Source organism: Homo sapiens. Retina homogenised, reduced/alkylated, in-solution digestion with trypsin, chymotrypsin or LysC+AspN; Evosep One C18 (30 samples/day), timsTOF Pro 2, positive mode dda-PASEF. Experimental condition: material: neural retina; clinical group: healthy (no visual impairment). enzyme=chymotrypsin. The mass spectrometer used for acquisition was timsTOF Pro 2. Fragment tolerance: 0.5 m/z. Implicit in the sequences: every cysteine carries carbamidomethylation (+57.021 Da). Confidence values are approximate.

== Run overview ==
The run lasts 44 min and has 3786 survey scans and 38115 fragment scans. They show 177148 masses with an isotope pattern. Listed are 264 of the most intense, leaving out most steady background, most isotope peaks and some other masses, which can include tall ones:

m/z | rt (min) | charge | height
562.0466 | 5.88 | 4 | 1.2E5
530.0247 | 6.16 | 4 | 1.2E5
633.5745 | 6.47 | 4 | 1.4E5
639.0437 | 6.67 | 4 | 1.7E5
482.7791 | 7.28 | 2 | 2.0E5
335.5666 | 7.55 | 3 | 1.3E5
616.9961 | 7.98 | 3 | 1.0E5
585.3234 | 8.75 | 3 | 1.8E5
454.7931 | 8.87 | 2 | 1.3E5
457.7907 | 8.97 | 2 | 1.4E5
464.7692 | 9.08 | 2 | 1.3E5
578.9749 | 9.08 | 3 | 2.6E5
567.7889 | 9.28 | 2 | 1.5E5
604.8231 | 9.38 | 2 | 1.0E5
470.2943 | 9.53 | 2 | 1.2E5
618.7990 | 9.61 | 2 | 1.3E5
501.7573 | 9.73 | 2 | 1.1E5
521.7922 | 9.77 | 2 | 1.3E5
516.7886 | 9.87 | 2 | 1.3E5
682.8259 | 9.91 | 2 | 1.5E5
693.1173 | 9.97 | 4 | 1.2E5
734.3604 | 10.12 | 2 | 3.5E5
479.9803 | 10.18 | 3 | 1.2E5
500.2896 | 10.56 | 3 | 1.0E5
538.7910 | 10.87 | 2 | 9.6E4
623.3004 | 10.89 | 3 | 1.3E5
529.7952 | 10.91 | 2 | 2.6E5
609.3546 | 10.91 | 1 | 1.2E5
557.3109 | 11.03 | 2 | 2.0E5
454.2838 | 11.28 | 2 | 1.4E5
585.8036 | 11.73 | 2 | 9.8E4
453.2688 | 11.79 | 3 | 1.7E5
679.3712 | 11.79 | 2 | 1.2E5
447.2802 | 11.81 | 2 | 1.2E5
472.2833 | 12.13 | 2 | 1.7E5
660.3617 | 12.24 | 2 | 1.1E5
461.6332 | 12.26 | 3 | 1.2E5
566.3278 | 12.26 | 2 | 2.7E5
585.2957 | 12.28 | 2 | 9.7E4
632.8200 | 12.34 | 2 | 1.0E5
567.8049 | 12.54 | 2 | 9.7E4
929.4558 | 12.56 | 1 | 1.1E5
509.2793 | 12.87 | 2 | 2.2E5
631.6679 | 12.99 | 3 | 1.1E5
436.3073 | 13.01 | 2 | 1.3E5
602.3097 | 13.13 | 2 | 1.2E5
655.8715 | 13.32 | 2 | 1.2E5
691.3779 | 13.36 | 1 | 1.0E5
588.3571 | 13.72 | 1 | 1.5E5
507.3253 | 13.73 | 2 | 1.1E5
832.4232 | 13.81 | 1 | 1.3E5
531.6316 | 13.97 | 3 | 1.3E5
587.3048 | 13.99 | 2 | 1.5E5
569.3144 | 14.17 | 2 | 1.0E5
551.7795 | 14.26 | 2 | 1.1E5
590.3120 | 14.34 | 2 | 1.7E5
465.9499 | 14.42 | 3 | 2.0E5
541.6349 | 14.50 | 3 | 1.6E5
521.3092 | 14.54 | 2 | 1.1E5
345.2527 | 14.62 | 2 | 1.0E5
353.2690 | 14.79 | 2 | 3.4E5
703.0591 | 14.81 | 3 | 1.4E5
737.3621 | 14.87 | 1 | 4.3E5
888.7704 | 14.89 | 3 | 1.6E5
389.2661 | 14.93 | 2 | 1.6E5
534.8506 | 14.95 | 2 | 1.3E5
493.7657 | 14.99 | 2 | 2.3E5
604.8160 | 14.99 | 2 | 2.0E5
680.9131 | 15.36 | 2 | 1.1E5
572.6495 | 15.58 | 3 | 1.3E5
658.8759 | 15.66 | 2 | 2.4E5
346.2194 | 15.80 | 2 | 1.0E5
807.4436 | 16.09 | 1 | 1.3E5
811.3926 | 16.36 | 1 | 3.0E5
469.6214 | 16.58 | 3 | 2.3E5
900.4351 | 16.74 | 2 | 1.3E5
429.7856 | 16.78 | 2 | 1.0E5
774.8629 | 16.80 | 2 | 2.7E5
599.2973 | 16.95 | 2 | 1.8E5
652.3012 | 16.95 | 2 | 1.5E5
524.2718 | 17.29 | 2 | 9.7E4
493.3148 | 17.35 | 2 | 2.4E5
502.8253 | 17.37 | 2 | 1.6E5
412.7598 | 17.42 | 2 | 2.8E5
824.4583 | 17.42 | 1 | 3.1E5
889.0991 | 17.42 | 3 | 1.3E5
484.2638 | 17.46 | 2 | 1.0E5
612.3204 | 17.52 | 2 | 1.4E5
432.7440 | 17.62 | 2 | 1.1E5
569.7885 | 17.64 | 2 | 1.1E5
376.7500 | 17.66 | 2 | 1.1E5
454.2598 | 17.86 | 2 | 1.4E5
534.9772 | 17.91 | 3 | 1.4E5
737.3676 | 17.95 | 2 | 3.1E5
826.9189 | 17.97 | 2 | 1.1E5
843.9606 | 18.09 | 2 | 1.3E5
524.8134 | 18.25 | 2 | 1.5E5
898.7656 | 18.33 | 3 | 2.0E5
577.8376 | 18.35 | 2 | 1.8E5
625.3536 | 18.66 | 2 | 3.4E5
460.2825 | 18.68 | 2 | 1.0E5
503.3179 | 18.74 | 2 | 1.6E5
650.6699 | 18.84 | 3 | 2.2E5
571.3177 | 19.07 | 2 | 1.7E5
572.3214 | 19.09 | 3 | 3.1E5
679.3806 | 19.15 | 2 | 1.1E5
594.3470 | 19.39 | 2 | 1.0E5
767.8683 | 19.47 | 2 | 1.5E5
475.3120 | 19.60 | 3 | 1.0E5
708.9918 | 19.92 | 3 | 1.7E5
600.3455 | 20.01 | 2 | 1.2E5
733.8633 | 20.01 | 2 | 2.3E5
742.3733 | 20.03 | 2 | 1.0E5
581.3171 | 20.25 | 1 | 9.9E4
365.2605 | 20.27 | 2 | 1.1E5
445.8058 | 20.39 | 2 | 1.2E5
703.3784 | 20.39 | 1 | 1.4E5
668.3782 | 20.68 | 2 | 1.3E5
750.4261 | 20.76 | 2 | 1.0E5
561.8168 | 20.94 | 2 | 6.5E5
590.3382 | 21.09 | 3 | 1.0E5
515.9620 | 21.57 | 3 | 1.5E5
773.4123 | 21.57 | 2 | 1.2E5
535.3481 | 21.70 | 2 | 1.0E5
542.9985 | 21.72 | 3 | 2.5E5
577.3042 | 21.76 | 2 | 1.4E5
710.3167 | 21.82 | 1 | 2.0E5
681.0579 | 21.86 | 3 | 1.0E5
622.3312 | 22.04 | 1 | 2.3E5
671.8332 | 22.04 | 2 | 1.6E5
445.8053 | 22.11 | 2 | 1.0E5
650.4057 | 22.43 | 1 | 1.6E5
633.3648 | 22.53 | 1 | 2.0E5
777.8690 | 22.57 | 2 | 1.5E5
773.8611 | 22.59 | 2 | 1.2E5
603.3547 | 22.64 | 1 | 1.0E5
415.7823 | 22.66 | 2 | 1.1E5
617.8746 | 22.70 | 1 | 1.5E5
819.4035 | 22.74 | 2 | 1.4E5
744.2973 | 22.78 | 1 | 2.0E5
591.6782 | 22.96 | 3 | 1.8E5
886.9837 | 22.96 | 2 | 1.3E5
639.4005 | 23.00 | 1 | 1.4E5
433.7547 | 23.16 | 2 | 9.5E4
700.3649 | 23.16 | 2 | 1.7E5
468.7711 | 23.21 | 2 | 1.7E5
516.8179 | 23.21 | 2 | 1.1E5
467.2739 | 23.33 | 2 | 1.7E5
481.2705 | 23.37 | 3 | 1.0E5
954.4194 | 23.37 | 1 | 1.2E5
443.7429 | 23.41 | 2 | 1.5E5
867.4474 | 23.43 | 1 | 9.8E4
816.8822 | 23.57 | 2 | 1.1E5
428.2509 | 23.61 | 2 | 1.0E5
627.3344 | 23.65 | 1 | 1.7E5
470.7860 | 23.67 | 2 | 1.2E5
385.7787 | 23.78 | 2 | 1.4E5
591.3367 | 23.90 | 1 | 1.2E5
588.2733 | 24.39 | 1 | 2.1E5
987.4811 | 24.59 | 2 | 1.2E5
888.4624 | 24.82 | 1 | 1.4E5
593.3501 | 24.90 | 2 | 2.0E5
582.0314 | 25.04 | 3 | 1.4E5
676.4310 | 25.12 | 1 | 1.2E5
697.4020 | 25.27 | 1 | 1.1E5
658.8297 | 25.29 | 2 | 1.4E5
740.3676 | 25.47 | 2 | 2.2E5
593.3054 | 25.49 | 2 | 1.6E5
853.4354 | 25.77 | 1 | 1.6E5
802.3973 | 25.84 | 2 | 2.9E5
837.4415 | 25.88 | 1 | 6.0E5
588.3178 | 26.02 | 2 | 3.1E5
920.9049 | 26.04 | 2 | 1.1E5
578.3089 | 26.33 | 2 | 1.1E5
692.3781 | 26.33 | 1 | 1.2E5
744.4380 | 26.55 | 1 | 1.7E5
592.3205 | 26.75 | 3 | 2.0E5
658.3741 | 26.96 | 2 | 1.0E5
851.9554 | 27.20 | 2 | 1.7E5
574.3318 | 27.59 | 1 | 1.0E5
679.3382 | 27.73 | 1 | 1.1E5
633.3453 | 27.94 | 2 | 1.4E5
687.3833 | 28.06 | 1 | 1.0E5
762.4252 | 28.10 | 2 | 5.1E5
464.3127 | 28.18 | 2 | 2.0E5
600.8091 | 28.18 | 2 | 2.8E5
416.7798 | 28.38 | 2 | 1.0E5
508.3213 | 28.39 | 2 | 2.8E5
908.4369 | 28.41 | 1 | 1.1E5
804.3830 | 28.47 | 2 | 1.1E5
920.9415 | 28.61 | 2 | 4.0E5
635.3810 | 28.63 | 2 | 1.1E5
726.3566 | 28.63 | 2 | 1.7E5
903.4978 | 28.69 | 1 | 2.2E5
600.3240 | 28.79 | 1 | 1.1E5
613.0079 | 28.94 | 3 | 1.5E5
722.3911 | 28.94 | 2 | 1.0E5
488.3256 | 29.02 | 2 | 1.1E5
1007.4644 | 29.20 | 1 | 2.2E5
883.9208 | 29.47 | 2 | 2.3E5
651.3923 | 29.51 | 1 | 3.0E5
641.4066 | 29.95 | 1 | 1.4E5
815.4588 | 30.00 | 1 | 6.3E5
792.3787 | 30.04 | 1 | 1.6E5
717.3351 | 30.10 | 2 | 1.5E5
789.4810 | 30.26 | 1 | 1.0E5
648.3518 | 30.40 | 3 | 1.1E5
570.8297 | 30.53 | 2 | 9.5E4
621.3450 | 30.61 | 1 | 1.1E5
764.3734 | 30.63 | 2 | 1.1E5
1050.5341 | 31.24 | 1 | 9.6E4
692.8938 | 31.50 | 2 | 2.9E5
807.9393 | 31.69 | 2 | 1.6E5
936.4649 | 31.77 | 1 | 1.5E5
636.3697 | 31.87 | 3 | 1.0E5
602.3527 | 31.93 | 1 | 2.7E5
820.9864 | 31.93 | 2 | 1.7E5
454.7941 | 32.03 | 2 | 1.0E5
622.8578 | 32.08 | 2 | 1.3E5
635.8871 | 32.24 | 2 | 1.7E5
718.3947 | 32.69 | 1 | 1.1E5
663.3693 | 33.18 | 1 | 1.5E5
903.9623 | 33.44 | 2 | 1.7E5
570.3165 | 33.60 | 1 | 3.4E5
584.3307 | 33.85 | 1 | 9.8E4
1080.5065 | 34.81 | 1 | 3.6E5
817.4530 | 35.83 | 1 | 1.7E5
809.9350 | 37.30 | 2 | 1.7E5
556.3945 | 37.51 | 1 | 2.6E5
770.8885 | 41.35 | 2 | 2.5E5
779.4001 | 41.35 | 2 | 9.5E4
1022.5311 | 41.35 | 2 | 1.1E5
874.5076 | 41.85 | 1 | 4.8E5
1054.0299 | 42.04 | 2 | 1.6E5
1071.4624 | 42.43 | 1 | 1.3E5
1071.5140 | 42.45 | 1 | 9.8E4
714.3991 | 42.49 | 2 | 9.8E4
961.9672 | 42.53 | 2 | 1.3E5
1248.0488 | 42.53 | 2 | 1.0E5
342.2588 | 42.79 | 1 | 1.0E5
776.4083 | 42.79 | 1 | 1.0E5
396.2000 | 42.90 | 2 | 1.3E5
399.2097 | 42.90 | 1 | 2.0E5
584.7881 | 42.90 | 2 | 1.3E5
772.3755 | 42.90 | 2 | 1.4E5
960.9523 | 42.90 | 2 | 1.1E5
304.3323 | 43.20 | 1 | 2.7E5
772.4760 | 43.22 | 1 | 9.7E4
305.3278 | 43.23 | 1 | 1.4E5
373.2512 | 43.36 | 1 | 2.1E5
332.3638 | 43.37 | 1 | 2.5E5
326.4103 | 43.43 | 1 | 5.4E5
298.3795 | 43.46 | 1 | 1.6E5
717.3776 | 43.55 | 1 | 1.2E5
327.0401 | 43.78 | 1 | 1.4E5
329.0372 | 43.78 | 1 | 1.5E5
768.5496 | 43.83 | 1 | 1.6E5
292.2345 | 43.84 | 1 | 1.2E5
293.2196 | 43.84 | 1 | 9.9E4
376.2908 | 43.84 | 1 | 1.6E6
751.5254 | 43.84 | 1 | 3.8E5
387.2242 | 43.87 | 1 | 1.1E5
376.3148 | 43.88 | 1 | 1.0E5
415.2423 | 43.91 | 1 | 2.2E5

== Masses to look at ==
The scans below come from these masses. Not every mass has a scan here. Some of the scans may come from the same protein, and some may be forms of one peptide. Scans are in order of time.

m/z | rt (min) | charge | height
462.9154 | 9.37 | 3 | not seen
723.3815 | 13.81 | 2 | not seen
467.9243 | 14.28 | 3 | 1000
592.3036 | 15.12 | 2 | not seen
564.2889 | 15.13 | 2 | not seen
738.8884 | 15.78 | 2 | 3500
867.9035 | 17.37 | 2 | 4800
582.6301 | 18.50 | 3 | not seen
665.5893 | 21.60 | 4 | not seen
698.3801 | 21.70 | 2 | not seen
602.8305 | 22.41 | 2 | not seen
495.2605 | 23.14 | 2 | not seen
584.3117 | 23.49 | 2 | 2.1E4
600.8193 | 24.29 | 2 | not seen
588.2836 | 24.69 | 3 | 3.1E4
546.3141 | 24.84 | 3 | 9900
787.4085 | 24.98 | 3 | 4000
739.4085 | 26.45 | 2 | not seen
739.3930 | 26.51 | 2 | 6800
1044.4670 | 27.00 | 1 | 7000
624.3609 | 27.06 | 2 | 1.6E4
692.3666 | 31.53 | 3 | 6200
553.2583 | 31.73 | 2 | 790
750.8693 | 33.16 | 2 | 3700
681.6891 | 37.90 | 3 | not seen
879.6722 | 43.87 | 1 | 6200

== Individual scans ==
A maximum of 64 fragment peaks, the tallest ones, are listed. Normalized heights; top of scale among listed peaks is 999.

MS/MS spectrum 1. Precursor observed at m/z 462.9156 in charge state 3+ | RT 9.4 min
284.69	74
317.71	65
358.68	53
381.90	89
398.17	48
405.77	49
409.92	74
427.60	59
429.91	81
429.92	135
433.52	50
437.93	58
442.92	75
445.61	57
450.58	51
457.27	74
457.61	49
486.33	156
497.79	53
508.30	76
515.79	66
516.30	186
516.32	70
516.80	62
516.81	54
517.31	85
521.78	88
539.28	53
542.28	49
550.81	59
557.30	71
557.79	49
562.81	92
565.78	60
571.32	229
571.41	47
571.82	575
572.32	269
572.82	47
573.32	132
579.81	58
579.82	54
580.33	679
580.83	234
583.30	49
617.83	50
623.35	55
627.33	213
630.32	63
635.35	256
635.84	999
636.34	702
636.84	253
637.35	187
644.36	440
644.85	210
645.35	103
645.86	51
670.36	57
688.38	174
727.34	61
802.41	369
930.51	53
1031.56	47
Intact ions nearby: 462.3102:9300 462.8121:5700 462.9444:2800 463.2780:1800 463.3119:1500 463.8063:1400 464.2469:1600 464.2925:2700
Assignments: [(486.33, "y4"), (688.38, "y6"), (802.41, "y7"), (930.51, "y8"), (1031.56, "y9"), (516.30, "y9^2"), (644.36, "y11^2"), (429.92, "y11^3"), (579.81, "b10^2"), (583.30, "y5-18"), (635.35, "y11-18^2")]
Peptide call: VQQTKNSDRTPL (almost certain)
Source protein: Vesicle-fusing ATPase (NSF, P46459)

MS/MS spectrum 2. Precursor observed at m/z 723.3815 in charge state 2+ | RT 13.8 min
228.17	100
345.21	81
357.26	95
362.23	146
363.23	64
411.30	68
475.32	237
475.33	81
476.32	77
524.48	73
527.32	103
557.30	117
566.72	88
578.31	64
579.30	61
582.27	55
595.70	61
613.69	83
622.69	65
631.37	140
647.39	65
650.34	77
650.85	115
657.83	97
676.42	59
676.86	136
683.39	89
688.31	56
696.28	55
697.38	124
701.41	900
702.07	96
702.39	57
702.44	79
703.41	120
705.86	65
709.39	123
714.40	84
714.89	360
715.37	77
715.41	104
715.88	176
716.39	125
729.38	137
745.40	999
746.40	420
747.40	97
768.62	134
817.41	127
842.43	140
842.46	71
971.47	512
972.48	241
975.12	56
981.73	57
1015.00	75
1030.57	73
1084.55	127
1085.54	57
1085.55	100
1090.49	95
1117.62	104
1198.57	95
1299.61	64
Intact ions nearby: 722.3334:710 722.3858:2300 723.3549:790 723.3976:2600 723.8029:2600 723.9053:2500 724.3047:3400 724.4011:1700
Assignments: [(362.23, "y3"), (475.32, "y4"), (701.41, "y6"), (357.26, "b3"), (745.40, "b7"), (842.43, "b8"), (971.47, "b9"), (1084.55, "b10"), (1198.57, "b11"), (1299.61, "b12"), (650.34, "b12^2"), (345.21, "y3-17"), (683.39, "y6-18"), (714.40, "p-18^2"), (746.40, "b7 M+1"), (1085.54, "b10 M+1")]
Peptide call: SRLVSSDPEINTK (almost certain)
Source protein: Nuclear migration protein nudC (NUDC, Q9Y266)

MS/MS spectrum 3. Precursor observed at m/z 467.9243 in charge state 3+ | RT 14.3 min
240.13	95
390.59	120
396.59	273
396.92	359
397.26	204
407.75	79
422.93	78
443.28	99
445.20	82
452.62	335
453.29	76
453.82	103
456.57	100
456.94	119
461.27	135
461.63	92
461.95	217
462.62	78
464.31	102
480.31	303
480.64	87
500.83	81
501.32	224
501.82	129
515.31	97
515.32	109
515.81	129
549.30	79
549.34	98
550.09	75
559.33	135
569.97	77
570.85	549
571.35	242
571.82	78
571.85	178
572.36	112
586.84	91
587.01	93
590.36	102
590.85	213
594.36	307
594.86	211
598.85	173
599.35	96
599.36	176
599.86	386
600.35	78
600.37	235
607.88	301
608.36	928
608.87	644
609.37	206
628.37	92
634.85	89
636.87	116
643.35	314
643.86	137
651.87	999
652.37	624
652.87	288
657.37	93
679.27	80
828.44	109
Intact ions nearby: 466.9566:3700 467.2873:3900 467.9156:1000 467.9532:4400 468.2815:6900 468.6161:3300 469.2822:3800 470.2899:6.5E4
Assignments: [(590.36, "y5"), (480.31, "y8^2"), (594.36, "y10^2"), (396.92, "y10^3"), (651.87, "y11^2"), (443.28, "b4"), (570.85, "b10^2"), (599.35, "b5 or b11^2")]
Peptide call: VDVERGRTVKGW (almost certain)
Source protein: U1 small nuclear ribonucleoprotein 70 kDa (SNRNP70, P08621)

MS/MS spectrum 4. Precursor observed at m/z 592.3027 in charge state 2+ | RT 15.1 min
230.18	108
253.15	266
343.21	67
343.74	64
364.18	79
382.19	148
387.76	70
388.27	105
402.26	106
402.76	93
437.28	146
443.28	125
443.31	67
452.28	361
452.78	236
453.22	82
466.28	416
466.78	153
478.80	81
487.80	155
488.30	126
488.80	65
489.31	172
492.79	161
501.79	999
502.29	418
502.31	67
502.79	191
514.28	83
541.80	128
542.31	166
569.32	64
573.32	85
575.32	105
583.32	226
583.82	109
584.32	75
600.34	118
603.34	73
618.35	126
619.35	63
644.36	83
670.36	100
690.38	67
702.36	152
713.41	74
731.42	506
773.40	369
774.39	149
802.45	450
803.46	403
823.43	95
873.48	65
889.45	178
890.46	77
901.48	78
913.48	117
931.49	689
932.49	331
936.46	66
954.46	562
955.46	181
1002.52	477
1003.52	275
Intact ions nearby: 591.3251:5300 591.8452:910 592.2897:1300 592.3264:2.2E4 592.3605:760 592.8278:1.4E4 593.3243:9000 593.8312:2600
Assignments: [(253.15, "y2"), (382.19, "y3"), (453.22, "y4"), (823.43, "y7"), (954.46, "y8"), (541.80, "y9^2"), (230.18, "b2"), (489.31, "b4"), (618.35, "b5"), (731.42, "b6"), (802.45, "b7"), (931.49, "b8"), (466.28, "b8^2"), (1002.52, "b9"), (501.79, "b9^2"), (364.18, "y3-18"), (936.46, "y8-18"), (343.21, "b3-18"), (600.34, "b5-18"), (713.41, "b6-18"), (913.48, "b8-18"), (583.32, "p-18^2"), (619.35, "b5 M+1"), (932.49, "b8 M+1"), (955.46, "y8 M+1"), (1003.52, "b9 M+1")]
Peptide call: TKMKEIAEAY (almost certain)
Source protein: Heat shock cognate 71 kDa protein (HSPA8, P11142) (or a close relative)

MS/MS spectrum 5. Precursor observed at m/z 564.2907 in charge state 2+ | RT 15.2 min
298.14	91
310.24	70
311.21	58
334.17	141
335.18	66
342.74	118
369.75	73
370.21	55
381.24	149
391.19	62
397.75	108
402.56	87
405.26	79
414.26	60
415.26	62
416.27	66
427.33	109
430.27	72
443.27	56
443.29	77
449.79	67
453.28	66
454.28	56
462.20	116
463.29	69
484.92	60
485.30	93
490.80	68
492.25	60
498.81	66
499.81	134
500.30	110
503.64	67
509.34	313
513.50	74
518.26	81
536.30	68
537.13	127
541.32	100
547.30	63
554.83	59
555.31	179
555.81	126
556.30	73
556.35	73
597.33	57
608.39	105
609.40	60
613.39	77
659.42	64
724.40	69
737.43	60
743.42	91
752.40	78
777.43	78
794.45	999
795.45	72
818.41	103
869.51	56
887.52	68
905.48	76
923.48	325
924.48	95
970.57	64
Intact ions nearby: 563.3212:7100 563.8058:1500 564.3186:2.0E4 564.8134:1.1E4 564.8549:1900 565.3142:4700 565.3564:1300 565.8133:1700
Assignments: [(310.24, "y2"), (381.24, "y3"), (509.34, "y4"), (608.39, "y5"), (737.43, "y6"), (794.45, "y7"), (397.75, "y7^2"), (923.48, "y8"), (462.20, "y8^2"), (334.17, "b3"), (391.19, "b4"), (818.41, "b8"), (777.43, "y7-17"), (905.48, "y8-18"), (555.31, "p-18^2"), (795.45, "y7 M+1"), (924.48, "y8 M+1")]
Peptide call: GFEGEVKAKY (almost certain)
Source protein: Serine/threonine-protein phosphatase 5 (PPP5C, P53041)

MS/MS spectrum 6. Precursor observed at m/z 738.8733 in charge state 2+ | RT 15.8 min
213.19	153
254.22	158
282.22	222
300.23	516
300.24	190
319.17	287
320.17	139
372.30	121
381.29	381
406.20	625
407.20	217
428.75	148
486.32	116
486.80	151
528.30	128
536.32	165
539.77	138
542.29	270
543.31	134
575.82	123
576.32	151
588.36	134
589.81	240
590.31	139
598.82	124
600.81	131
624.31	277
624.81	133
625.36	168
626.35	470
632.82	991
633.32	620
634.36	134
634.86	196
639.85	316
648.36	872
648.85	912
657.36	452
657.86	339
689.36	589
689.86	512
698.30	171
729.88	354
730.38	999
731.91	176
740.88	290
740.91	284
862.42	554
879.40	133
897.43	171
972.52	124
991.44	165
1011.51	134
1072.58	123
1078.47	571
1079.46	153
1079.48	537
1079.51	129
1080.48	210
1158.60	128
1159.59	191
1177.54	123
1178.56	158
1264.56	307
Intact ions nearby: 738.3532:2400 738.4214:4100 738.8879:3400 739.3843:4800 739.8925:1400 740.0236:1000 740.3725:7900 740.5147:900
Assignments: [(319.17, "y2"), (406.20, "y3"), (862.42, "y7"), (991.44, "y8"), (1078.47, "y9"), (539.77, "y9^2"), (1177.54, "y10"), (1264.56, "y11"), (632.82, "y11^2"), (689.36, "y12^2"), (213.19, "b2"), (300.23, "b3"), (486.32, "b5"), (972.52, "b9"), (486.80, "b9^2"), (536.32, "b10^2"), (1158.60, "b11"), (648.36, "b12^2"), (1159.59, "y10-18"), (282.22, "b3-18"), (381.29, "b4-18"), (729.88, "p-18^2"), (407.20, "y3 M+1"), (1079.46, "y9 M+1")]
Peptide call: VLSVSENSRVSHY (almost certain)
Source protein: Adapter molecule crk (CRK, P46108) (or a close relative)

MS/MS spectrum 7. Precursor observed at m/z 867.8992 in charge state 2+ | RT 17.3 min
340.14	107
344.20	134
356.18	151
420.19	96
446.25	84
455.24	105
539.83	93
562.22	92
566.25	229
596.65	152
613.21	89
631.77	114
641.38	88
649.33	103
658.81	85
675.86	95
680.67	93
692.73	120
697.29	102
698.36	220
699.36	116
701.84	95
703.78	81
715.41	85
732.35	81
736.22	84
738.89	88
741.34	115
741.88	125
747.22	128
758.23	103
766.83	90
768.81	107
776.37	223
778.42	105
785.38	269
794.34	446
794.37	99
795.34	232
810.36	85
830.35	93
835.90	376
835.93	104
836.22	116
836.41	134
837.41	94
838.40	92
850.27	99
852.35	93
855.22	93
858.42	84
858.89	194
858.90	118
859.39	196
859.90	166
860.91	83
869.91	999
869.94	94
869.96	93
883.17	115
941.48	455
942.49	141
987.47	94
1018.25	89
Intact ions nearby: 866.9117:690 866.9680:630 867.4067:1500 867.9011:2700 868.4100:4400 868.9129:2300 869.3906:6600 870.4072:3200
Assignments: [(340.14, "y3"), (697.29, "y6"), (794.34, "y7"), (778.42, "b7"), (941.48, "b8"), (858.89, "p-18^2"), (942.49, "b8 M+1")]
Peptide call: KGETKSFYPEEVSSM[Oxidation] (almost certain)
Source protein: Heat shock cognate 71 kDa protein (HSPA8, P11142)

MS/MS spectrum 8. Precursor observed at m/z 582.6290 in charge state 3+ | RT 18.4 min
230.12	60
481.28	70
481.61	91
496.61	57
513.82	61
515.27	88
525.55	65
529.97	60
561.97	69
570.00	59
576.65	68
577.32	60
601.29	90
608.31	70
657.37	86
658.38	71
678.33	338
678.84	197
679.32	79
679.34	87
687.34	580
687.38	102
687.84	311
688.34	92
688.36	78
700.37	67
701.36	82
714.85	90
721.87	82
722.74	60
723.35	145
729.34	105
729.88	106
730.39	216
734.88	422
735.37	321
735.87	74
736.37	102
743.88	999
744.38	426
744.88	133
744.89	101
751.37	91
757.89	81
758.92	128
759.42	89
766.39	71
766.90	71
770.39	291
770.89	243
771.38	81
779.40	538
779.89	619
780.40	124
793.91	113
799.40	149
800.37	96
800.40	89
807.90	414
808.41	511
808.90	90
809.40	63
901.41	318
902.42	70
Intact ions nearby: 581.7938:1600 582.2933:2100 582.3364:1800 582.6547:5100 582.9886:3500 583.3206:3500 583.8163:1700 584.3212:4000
Assignments: [(758.92, "y15^2"), (230.12, "b2"), (601.29, "b5"), (729.34, "b6"), (901.41, "b8"), (515.27, "b9^2"), (608.31, "b11^2"), (687.34, "b13^2"), (743.88, "b14^2"), (779.40, "b15^2"), (807.90, "b16^2"), (678.33, "b13-18^2"), (734.88, "b14-18^2"), (770.39, "b15-18^2"), (701.36, "a6"), (902.42, "b8 M+1")]
Peptide call: NDSQRQATKDAGTIAGL (almost certain)
Source protein: Heat shock cognate 71 kDa protein (HSPA8, P11142)

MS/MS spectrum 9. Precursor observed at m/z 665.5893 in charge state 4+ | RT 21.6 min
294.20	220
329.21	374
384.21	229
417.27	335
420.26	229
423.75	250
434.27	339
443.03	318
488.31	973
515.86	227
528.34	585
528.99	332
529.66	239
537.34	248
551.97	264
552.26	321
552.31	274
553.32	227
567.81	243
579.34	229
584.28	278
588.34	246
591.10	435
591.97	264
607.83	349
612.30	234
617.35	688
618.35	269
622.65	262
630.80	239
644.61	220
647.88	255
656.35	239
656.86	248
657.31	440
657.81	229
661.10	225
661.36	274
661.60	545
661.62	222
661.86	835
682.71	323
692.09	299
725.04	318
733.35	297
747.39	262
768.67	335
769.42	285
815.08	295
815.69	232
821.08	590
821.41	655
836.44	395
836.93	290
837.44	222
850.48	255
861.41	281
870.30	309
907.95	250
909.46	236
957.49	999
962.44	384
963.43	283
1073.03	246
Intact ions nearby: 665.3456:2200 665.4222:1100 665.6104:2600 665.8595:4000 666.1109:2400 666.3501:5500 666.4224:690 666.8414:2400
Assignments: [(417.27, "y3"), (488.31, "y4"), (617.35, "y5"), (861.41, "y7"), (962.44, "y8"), (907.95, "y16^2"), (682.71, "y18^3"), (821.08, "y22^3"), (329.21, "b3"), (528.34, "b5"), (607.83, "b12^2"), (528.99, "b15^3"), (957.49, "b18^2"), (725.04, "b20^3"), (661.36, "p-18^4"), (618.35, "y5 M+1"), (963.43, "y8 M+1")]
Peptide call: AKEAKSETSGPQIKELTDEEAERL (almost certain)
Source protein: Nuclear migration protein nudC (NUDC, Q9Y266)

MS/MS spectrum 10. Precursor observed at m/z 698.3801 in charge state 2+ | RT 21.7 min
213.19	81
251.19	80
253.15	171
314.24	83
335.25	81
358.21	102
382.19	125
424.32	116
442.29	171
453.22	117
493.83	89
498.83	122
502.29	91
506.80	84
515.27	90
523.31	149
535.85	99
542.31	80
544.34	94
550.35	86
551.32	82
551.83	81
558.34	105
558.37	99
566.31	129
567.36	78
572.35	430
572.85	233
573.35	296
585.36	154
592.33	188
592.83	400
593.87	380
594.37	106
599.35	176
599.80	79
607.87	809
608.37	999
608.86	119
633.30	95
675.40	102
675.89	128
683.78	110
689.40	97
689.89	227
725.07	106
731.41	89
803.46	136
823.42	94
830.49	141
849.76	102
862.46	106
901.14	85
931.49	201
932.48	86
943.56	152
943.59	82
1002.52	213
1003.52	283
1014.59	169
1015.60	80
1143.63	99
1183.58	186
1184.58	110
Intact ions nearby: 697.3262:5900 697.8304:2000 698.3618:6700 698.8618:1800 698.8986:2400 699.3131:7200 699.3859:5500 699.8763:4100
Relative to scan 4, the neutral mass is about 212.15 Da heavier. Recurring here: that scan's y2, y3, y4 and y7. Moved by the same mass: scan 4's b2 to 442.29 (b4 here), b5 to 830.49 (b7 here), b6 to 943.56 (b8 here), b7 to 1014.59 (b9 here), b8 to 1143.63 (b10 here).
Assignments: [(253.15, "y2"), (382.19, "y3"), (453.22, "y4"), (566.31, "y5"), (823.42, "y7"), (1183.58, "y10"), (592.33, "y10^2"), (213.19, "b2"), (314.24, "b3"), (442.29, "b4"), (573.35, "b5"), (830.49, "b7"), (943.56, "b8"), (1014.59, "b9"), (1143.63, "b10"), (572.35, "b10^2"), (607.87, "b11^2"), (424.32, "b4-18"), (689.40, "p-18^2"), (1015.60, "b9 M+1"), (1184.58, "y10 M+1")]
Peptide call: VLTKMKEIAEAY (almost certain)
Source protein: Heat shock cognate 71 kDa protein (HSPA8, P11142) (or a close relative)

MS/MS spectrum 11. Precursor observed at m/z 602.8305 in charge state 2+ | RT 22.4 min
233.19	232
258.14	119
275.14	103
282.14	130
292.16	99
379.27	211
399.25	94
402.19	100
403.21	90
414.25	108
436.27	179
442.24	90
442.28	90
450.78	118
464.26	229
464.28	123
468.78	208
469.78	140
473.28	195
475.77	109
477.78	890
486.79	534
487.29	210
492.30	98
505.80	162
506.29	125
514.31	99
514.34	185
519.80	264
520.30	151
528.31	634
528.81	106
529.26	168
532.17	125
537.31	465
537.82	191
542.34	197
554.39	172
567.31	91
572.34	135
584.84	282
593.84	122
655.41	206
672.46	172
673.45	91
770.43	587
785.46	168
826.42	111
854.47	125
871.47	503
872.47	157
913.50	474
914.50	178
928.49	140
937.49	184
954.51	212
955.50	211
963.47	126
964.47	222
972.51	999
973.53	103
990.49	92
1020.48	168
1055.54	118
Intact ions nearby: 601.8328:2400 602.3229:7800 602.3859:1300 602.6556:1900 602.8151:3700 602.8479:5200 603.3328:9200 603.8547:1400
Assignments: [(233.19, "y2"), (826.42, "y7"), (963.47, "y8"), (379.27, "b3"), (542.34, "b4"), (655.41, "b5"), (770.43, "b6"), (871.47, "b7"), (972.51, "b8"), (486.79, "b8^2"), (537.31, "b9^2"), (854.47, "b7-17"), (954.51, "b8-18"), (1055.54, "b9-18"), (514.34, "a4"), (593.84, "p-18^2"), (872.47, "b7 M+1"), (973.53, "b8 M+1")]
Peptide call: KIHYLDTTTL (almost certain)
Source protein: Adapter molecule crk (CRK, P46108) (or a close relative)

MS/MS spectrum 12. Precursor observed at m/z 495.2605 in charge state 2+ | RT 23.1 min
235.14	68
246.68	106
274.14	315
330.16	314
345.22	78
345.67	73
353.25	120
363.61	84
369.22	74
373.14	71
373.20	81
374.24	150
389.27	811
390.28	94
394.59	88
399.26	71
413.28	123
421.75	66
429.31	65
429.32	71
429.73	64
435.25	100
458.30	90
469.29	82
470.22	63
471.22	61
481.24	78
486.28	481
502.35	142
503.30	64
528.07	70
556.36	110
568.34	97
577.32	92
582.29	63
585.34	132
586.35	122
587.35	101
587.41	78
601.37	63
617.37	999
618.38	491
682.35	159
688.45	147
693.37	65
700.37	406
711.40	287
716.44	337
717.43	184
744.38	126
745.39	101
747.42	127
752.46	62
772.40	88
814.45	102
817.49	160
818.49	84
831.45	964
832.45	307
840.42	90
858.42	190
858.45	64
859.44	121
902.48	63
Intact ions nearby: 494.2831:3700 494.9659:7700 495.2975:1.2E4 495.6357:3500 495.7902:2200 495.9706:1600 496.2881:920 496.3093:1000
Assignments: [(389.27, "y3"), (502.35, "y4"), (617.37, "y5"), (716.44, "y6"), (831.45, "y7"), (902.48, "y8"), (274.14, "b3"), (373.20, "b4"), (601.37, "b6"), (858.42, "b8"), (814.45, "y7-17"), (711.40, "b7-18"), (840.42, "b8-18"), (345.22, "a4"), (486.28, "p-18^2"), (390.28, "y3 M+1"), (503.30, "y4 M+1"), (618.38, "y5 M+1"), (717.43, "y6 M+1"), (832.45, "y7 M+1")]
Peptide call: SADVDIKEL (almost certain)
Source protein: Vesicle-fusing ATPase (NSF, P46459)

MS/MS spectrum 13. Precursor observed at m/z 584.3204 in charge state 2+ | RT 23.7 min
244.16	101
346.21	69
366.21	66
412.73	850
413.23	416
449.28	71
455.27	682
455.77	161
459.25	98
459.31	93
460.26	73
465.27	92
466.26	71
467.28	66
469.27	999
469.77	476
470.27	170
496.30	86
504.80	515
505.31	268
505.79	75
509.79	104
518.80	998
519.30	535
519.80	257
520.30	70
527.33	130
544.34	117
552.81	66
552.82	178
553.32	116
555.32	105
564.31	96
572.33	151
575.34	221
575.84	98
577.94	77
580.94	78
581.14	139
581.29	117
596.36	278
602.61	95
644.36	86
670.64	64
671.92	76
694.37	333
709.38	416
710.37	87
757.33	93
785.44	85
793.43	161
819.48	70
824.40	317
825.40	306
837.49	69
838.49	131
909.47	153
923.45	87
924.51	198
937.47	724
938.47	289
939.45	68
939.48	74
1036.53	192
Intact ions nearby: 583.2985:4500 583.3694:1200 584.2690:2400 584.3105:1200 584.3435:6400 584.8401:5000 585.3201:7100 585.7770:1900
Assignments: [(596.36, "y5"), (709.38, "y6"), (837.49, "y7"), (924.51, "y8"), (244.16, "b2"), (572.33, "b5"), (824.40, "b7"), (412.73, "b7^2"), (937.47, "b8"), (469.27, "b8^2"), (1036.53, "b9"), (518.80, "b9^2"), (819.48, "y7-18"), (555.32, "b5-17"), (544.34, "a5"), (909.47, "a8"), (459.25, "b4 or y4"), (575.34, "p-18^2"), (710.37, "y6 M+1"), (938.47, "b8 M+1")]
Peptide call: DKSQIHDIVL (almost certain)
Source protein: Heat shock cognate 71 kDa protein (HSPA8, P11142)

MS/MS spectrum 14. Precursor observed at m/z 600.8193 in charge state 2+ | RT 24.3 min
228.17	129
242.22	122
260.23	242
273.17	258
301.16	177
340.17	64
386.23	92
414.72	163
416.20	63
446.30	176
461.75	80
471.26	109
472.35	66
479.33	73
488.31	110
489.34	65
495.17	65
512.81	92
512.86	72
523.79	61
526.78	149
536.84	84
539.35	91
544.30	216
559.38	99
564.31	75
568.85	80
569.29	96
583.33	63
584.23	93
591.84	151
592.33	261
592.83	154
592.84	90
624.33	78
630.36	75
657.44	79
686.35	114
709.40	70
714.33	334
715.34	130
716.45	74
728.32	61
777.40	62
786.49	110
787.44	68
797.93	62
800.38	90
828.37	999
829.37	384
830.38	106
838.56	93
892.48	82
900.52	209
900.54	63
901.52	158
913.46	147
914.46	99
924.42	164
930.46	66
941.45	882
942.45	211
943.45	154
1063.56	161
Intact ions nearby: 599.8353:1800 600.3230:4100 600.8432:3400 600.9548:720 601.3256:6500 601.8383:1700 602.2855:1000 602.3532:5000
Assignments: [(260.23, "y2"), (657.44, "y6"), (786.49, "y7"), (900.52, "y8"), (1063.56, "y9"), (301.16, "b2"), (544.30, "b4"), (714.33, "b6"), (828.37, "b7"), (414.72, "b7^2"), (941.45, "b8"), (471.26, "b8^2"), (242.22, "y2-18"), (584.23, "b5-17"), (924.42, "b8-17"), (273.17, "a2"), (686.35, "a6"), (800.38, "a7"), (913.46, "a8"), (591.84, "p-18^2"), (715.34, "b6 M+1"), (787.44, "y7 M+1"), (829.37, "b7 M+1"), (942.45, "b8 M+1")]
Peptide call: HYNEGLNIKL (almost certain)
Source protein: Protein phosphatase inhibitor 2 family member B (PPP1R2B, Q6NXS1) (or a close relative)

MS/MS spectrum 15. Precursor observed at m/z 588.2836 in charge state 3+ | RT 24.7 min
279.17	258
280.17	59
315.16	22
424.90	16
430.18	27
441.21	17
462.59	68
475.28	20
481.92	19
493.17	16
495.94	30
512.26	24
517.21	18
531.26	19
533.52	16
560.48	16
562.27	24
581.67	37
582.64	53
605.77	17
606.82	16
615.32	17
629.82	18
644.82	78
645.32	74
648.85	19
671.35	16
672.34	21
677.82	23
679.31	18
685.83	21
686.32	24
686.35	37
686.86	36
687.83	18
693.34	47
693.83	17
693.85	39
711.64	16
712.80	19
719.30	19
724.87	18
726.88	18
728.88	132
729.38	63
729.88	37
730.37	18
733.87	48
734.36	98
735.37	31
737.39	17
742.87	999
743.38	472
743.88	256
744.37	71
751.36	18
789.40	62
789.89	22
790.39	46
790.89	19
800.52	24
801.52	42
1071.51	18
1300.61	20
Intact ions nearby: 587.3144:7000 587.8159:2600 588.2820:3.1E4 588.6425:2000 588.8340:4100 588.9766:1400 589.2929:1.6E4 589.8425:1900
Assignments: [(279.17, "y2"), (475.28, "y4"), (789.40, "y14^2"), (315.16, "b3"), (430.18, "b4"), (644.82, "b12^2"), (693.34, "b13^2"), (742.87, "b14^2"), (686.35, "b7-17"), (733.87, "b14-18^2")]
Peptide call: NAEDSEGKRGMIPVPY (almost certain)
Source protein: Adapter molecule crk (CRK, P46108)

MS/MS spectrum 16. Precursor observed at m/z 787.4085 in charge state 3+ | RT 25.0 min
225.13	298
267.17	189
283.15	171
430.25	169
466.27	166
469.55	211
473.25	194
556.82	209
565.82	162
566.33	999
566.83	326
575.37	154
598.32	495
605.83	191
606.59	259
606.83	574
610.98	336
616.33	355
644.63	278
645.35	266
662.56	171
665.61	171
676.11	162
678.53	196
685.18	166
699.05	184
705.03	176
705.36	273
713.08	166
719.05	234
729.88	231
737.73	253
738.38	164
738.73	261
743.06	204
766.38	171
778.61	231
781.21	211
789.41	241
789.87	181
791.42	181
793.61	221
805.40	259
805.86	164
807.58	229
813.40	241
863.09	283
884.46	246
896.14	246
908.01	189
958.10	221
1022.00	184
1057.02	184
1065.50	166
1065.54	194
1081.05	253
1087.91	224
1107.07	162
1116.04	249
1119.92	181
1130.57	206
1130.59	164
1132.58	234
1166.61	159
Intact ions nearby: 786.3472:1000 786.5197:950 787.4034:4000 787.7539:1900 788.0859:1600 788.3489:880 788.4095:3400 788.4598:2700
Assignments: [(575.37, "y5"), (662.56, "y6"), (791.42, "y7"), (1130.57, "y10"), (565.82, "y10^2"), (729.88, "y14^2"), (778.61, "y15^2"), (1081.05, "y21^2"), (466.27, "b4"), (805.40, "b8"), (1022.00, "b20^2"), (1065.54, "b21^2"), (606.83, "b13-18^2"), (884.46, "b9-18 or b18-18^2")]
Peptide call: VTHQNPAGPVASAPELESKESVL (almost certain)
Source protein: Neutral amino acid transporter A (SLC1A4, P43007)

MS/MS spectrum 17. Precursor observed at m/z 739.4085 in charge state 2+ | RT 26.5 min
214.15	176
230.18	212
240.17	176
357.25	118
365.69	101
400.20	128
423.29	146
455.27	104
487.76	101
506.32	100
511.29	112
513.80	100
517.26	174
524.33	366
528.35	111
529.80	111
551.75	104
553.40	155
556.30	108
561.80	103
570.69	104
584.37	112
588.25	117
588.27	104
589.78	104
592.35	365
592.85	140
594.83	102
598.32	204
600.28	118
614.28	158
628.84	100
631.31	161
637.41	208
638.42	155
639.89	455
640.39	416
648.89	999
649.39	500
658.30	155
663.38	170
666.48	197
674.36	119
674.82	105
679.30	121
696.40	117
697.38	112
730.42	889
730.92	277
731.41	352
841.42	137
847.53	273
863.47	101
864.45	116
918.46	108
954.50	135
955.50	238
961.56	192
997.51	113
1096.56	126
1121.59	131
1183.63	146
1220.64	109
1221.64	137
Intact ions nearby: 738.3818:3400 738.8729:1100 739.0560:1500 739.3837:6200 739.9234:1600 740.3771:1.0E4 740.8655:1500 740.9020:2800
Assignments: [(423.29, "y3"), (524.33, "y4"), (637.41, "y5"), (847.53, "y7"), (961.56, "y8"), (1121.59, "y9"), (1220.64, "y10"), (357.25, "b3"), (517.26, "b4"), (631.31, "b5"), (841.42, "b7"), (954.50, "b8"), (1183.63, "b10"), (592.35, "b10^2"), (648.89, "b11^2"), (506.32, "y4-18"), (240.17, "b2-18"), (614.28, "b5-17"), (230.18, "a2"), (730.42, "p-18^2")]
Peptide call: EKVCNPIITKLY (almost certain)
Source protein: Heat shock cognate 71 kDa protein (HSPA8, P11142)

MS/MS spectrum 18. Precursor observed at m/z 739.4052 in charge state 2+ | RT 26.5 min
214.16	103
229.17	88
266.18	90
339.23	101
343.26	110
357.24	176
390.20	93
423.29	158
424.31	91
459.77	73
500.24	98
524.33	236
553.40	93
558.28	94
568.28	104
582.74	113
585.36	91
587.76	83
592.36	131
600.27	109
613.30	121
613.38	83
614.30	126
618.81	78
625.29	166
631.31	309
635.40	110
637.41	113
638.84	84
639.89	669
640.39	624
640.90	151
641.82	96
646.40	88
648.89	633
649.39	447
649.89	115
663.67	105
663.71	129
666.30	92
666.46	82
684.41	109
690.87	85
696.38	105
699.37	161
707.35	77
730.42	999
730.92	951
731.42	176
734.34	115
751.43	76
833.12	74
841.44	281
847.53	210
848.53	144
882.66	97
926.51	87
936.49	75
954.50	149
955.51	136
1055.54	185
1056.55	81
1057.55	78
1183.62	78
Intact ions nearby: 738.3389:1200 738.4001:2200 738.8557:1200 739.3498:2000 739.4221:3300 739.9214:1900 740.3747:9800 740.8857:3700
Same precursor as scan 17 and at about the same time. The peaks in common include scan 17's b7, b8, b10, b11^2, y3, y4, y5 and y7.
Assignments: [(423.29, "y3"), (524.33, "y4"), (637.41, "y5"), (847.53, "y7"), (357.24, "b3"), (631.31, "b5"), (841.44, "b7"), (954.50, "b8"), (1055.54, "b9"), (1183.62, "b10"), (648.89, "b11^2"), (339.23, "b3-18"), (500.24, "b4-17"), (613.30, "b5-18"), (614.30, "b5-17"), (936.49, "b8-18"), (639.89, "b11-18^2"), (926.51, "a8"), (730.42, "p-18^2"), (848.53, "y7 M+1"), (1056.55, "b9 M+1")]
Peptide call: EKVCNPIITKLY (almost certain)
Source protein: Heat shock cognate 71 kDa protein (HSPA8, P11142)

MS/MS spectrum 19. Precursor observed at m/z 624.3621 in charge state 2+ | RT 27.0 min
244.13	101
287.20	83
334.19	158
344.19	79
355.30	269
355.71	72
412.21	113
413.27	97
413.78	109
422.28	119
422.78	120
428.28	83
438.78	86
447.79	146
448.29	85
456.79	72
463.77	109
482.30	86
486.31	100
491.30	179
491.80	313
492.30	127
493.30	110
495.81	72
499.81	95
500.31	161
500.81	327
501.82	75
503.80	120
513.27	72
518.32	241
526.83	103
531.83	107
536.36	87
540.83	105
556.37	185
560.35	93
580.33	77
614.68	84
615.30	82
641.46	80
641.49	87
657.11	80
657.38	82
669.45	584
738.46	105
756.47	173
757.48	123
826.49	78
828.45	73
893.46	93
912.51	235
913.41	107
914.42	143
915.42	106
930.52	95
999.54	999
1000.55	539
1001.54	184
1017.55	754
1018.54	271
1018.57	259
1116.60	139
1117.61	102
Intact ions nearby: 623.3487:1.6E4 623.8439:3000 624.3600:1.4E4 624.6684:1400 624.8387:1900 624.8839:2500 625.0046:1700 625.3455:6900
Assignments: [(492.30, "y5"), (893.46, "y10"), (355.30, "b3"), (412.21, "b4"), (556.37, "b6"), (669.45, "b7"), (756.47, "b8"), (930.52, "b10"), (1017.55, "b11"), (1116.60, "b12"), (482.30, "b5-17"), (738.46, "b8-18"), (826.49, "b9-17"), (912.51, "b10-18"), (456.79, "b10-18^2"), (999.54, "b11-18"), (641.49, "a7"), (615.30, "p-18^2"), (913.41, "b10-18 M+1"), (1000.55, "b11-18 M+1"), (1018.54, "b11 M+1"), (1117.61, "b12 M+1")]
Peptide call: KILGSGISSSSVL (almost certain)
Source protein: T-complex protein 1 subunit theta (CCT8, P50990)

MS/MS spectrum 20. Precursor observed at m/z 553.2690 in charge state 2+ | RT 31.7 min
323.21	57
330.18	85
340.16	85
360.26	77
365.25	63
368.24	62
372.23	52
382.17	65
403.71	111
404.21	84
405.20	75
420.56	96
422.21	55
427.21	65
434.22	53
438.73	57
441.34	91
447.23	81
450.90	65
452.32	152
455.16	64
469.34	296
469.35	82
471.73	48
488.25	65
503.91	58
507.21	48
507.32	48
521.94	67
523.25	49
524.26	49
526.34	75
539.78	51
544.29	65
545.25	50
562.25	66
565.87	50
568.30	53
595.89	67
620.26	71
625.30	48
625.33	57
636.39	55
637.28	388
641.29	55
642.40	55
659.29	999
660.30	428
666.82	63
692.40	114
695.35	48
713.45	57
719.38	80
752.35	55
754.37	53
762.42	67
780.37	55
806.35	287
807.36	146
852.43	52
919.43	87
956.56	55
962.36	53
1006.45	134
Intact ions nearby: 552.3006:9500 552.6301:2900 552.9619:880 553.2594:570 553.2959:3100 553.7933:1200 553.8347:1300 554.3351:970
Assignments: [(360.26, "y3"), (562.25, "y5"), (659.29, "y6"), (330.18, "y6^2"), (806.35, "y7"), (403.71, "y7^2"), (919.43, "y8"), (1006.45, "y9"), (526.34, "b5-18"), (447.23, "y4 or b4"), (660.30, "y6 M+1"), (807.36, "y7 M+1")]
Peptide call: VSIFPDSGHF (almost certain)
Source protein: T-complex protein 1 subunit theta (CCT8, P50990)

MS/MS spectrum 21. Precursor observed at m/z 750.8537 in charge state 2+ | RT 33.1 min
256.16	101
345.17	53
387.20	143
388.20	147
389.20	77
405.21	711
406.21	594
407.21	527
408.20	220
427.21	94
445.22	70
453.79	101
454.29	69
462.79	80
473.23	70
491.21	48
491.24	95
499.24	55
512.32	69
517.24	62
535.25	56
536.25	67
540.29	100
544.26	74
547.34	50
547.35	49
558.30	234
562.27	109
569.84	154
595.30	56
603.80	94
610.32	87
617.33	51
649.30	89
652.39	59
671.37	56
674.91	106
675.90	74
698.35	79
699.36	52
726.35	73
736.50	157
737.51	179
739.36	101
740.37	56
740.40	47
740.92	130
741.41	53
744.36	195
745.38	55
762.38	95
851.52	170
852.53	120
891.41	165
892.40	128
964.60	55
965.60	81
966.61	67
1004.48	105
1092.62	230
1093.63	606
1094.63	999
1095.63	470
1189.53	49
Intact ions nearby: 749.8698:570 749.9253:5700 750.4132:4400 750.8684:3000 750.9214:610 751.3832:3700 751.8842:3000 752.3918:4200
Assignments: [(610.32, "y5"), (739.36, "y6"), (491.24, "b5"), (562.27, "b6"), (649.30, "b7"), (762.38, "b8"), (891.41, "b9"), (1004.48, "b10"), (345.17, "b4-18"), (473.23, "b5-18"), (544.26, "b6-18"), (744.36, "b8-18"), (1189.53, "b12-17"), (740.37, "y6 M+1")]
Peptide call: SSSTQASIEIDSLY (highly likely)
Source protein: Heat shock cognate 71 kDa protein (HSPA8, P11142) (or a close relative)

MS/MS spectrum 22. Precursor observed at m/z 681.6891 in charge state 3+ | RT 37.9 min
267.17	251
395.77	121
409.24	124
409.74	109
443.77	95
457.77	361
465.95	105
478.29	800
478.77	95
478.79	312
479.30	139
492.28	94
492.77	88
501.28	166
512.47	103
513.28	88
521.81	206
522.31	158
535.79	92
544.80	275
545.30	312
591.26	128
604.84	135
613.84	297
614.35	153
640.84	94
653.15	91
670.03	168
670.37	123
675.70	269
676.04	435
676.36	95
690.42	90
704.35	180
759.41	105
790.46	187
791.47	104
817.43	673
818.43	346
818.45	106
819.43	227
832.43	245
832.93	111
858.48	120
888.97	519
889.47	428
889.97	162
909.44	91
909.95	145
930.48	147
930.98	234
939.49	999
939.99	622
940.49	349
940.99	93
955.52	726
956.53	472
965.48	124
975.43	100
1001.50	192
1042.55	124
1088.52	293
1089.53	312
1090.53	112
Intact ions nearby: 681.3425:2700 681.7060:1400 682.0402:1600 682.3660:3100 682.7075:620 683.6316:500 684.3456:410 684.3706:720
Assignments: [(267.17, "y2"), (759.41, "y6"), (858.48, "y7"), (955.52, "y8"), (478.29, "y8^2"), (1042.55, "y9"), (521.81, "y9^2"), (613.84, "y11^2"), (909.44, "y16^2"), (965.48, "y17^2"), (817.43, "b7"), (409.24, "b7^2"), (457.77, "b8^2"), (1001.50, "b9"), (501.28, "b9^2"), (1088.52, "b10"), (544.80, "b10^2"), (832.43, "b15^2"), (888.97, "b16^2"), (939.49, "b17^2"), (535.79, "b10-18^2"), (690.42, "b13-18^2"), (930.48, "b17-18^2"), (492.28, "b9-18^2 or y4-17"), (676.04, "p-18^3"), (818.43, "b7 M+1"), (956.53, "y8 M+1")]
Peptide call: ILDRGFDPSSPVLHELTF (almost certain)
Source protein: Syntaxin-binding protein 1 (STXBP1, P61764)

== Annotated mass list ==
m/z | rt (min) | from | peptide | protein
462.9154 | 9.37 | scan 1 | VQQTKNSDRTPL | NSF
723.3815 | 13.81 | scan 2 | SRLVSSDPEINTK | NUDC
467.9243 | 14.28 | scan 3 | VDVERGRTVKGW | SNRNP70
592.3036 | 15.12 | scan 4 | TKMKEIAEAY | HSPA8 (or a close relative)
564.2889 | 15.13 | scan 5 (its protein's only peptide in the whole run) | GFEGEVKAKY | PPP5C (rests on one peptide)
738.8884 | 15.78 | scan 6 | VLSVSENSRVSHY | CRK (or a close relative)
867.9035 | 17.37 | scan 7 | KGETKSFYPEEVSSM[Oxidation] | HSPA8
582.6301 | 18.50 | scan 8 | NDSQRQATKDAGTIAGL | HSPA8
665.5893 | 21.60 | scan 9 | AKEAKSETSGPQIKELTDEEAERL | NUDC
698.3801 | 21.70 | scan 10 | VLTKMKEIAEAY | HSPA8 (or a close relative)
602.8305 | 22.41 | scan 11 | KIHYLDTTTL | CRK (or a close relative)
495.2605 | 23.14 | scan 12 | SADVDIKEL | NSF
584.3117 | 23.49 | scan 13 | DKSQIHDIVL | HSPA8
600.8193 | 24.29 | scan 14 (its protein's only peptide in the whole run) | HYNEGLNIKL | PPP1R2B (or a close relative) (rests on one peptide)
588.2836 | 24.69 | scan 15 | NAEDSEGKRGMIPVPY | CRK
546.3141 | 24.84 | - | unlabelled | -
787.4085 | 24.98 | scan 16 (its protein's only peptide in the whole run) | VTHQNPAGPVASAPELESKESVL | SLC1A4 (rests on one peptide)
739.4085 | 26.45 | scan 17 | EKVCNPIITKLY | HSPA8
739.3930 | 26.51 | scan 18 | EKVCNPIITKLY | HSPA8
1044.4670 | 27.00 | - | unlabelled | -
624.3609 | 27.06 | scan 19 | KILGSGISSSSVL | CCT8
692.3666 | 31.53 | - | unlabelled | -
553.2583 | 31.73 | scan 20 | VSIFPDSGHF | CCT8
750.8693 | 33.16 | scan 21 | SSSTQASIEIDSLY | HSPA8 (or a close relative)
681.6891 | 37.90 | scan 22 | ILDRGFDPSSPVLHELTF | STXBP1
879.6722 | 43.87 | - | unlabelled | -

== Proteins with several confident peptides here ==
- Scans 1 and 12: 2 peptides of Vesicle-fusing ATPase (NSF, P46459). These scans cover residues 421-429 and 525-536 of its 744 residues.
- Scans 2 and 9: 2 peptides of Nuclear migration protein nudC (NUDC, Q9Y266). These scans cover residues 92-115 and 255-267 of its 331 residues.
- Scans 4, 7, 8, 10, 13, 17, 18 and 21: 7 peptides of Heat shock cognate 71 kDa protein (HSPA8, P11142). These scans cover residues 108-134, 151-167, 275-288, 327-336 and 600-611 of its 646 residues. 3 of the peptides could also come from a close relative.
- Scans 6, 11 and 15: 3 peptides of Adapter molecule crk (CRK, P46108). These scans cover residues 48-60, 105-114 and 171-186 of its 304 residues. 2 of the peptides could also come from a close relative.
- Scans 19 and 20: 2 peptides of T-complex protein 1 subunit theta (CCT8, P50990). These scans cover residues 188-197 and 206-218 of its 548 residues.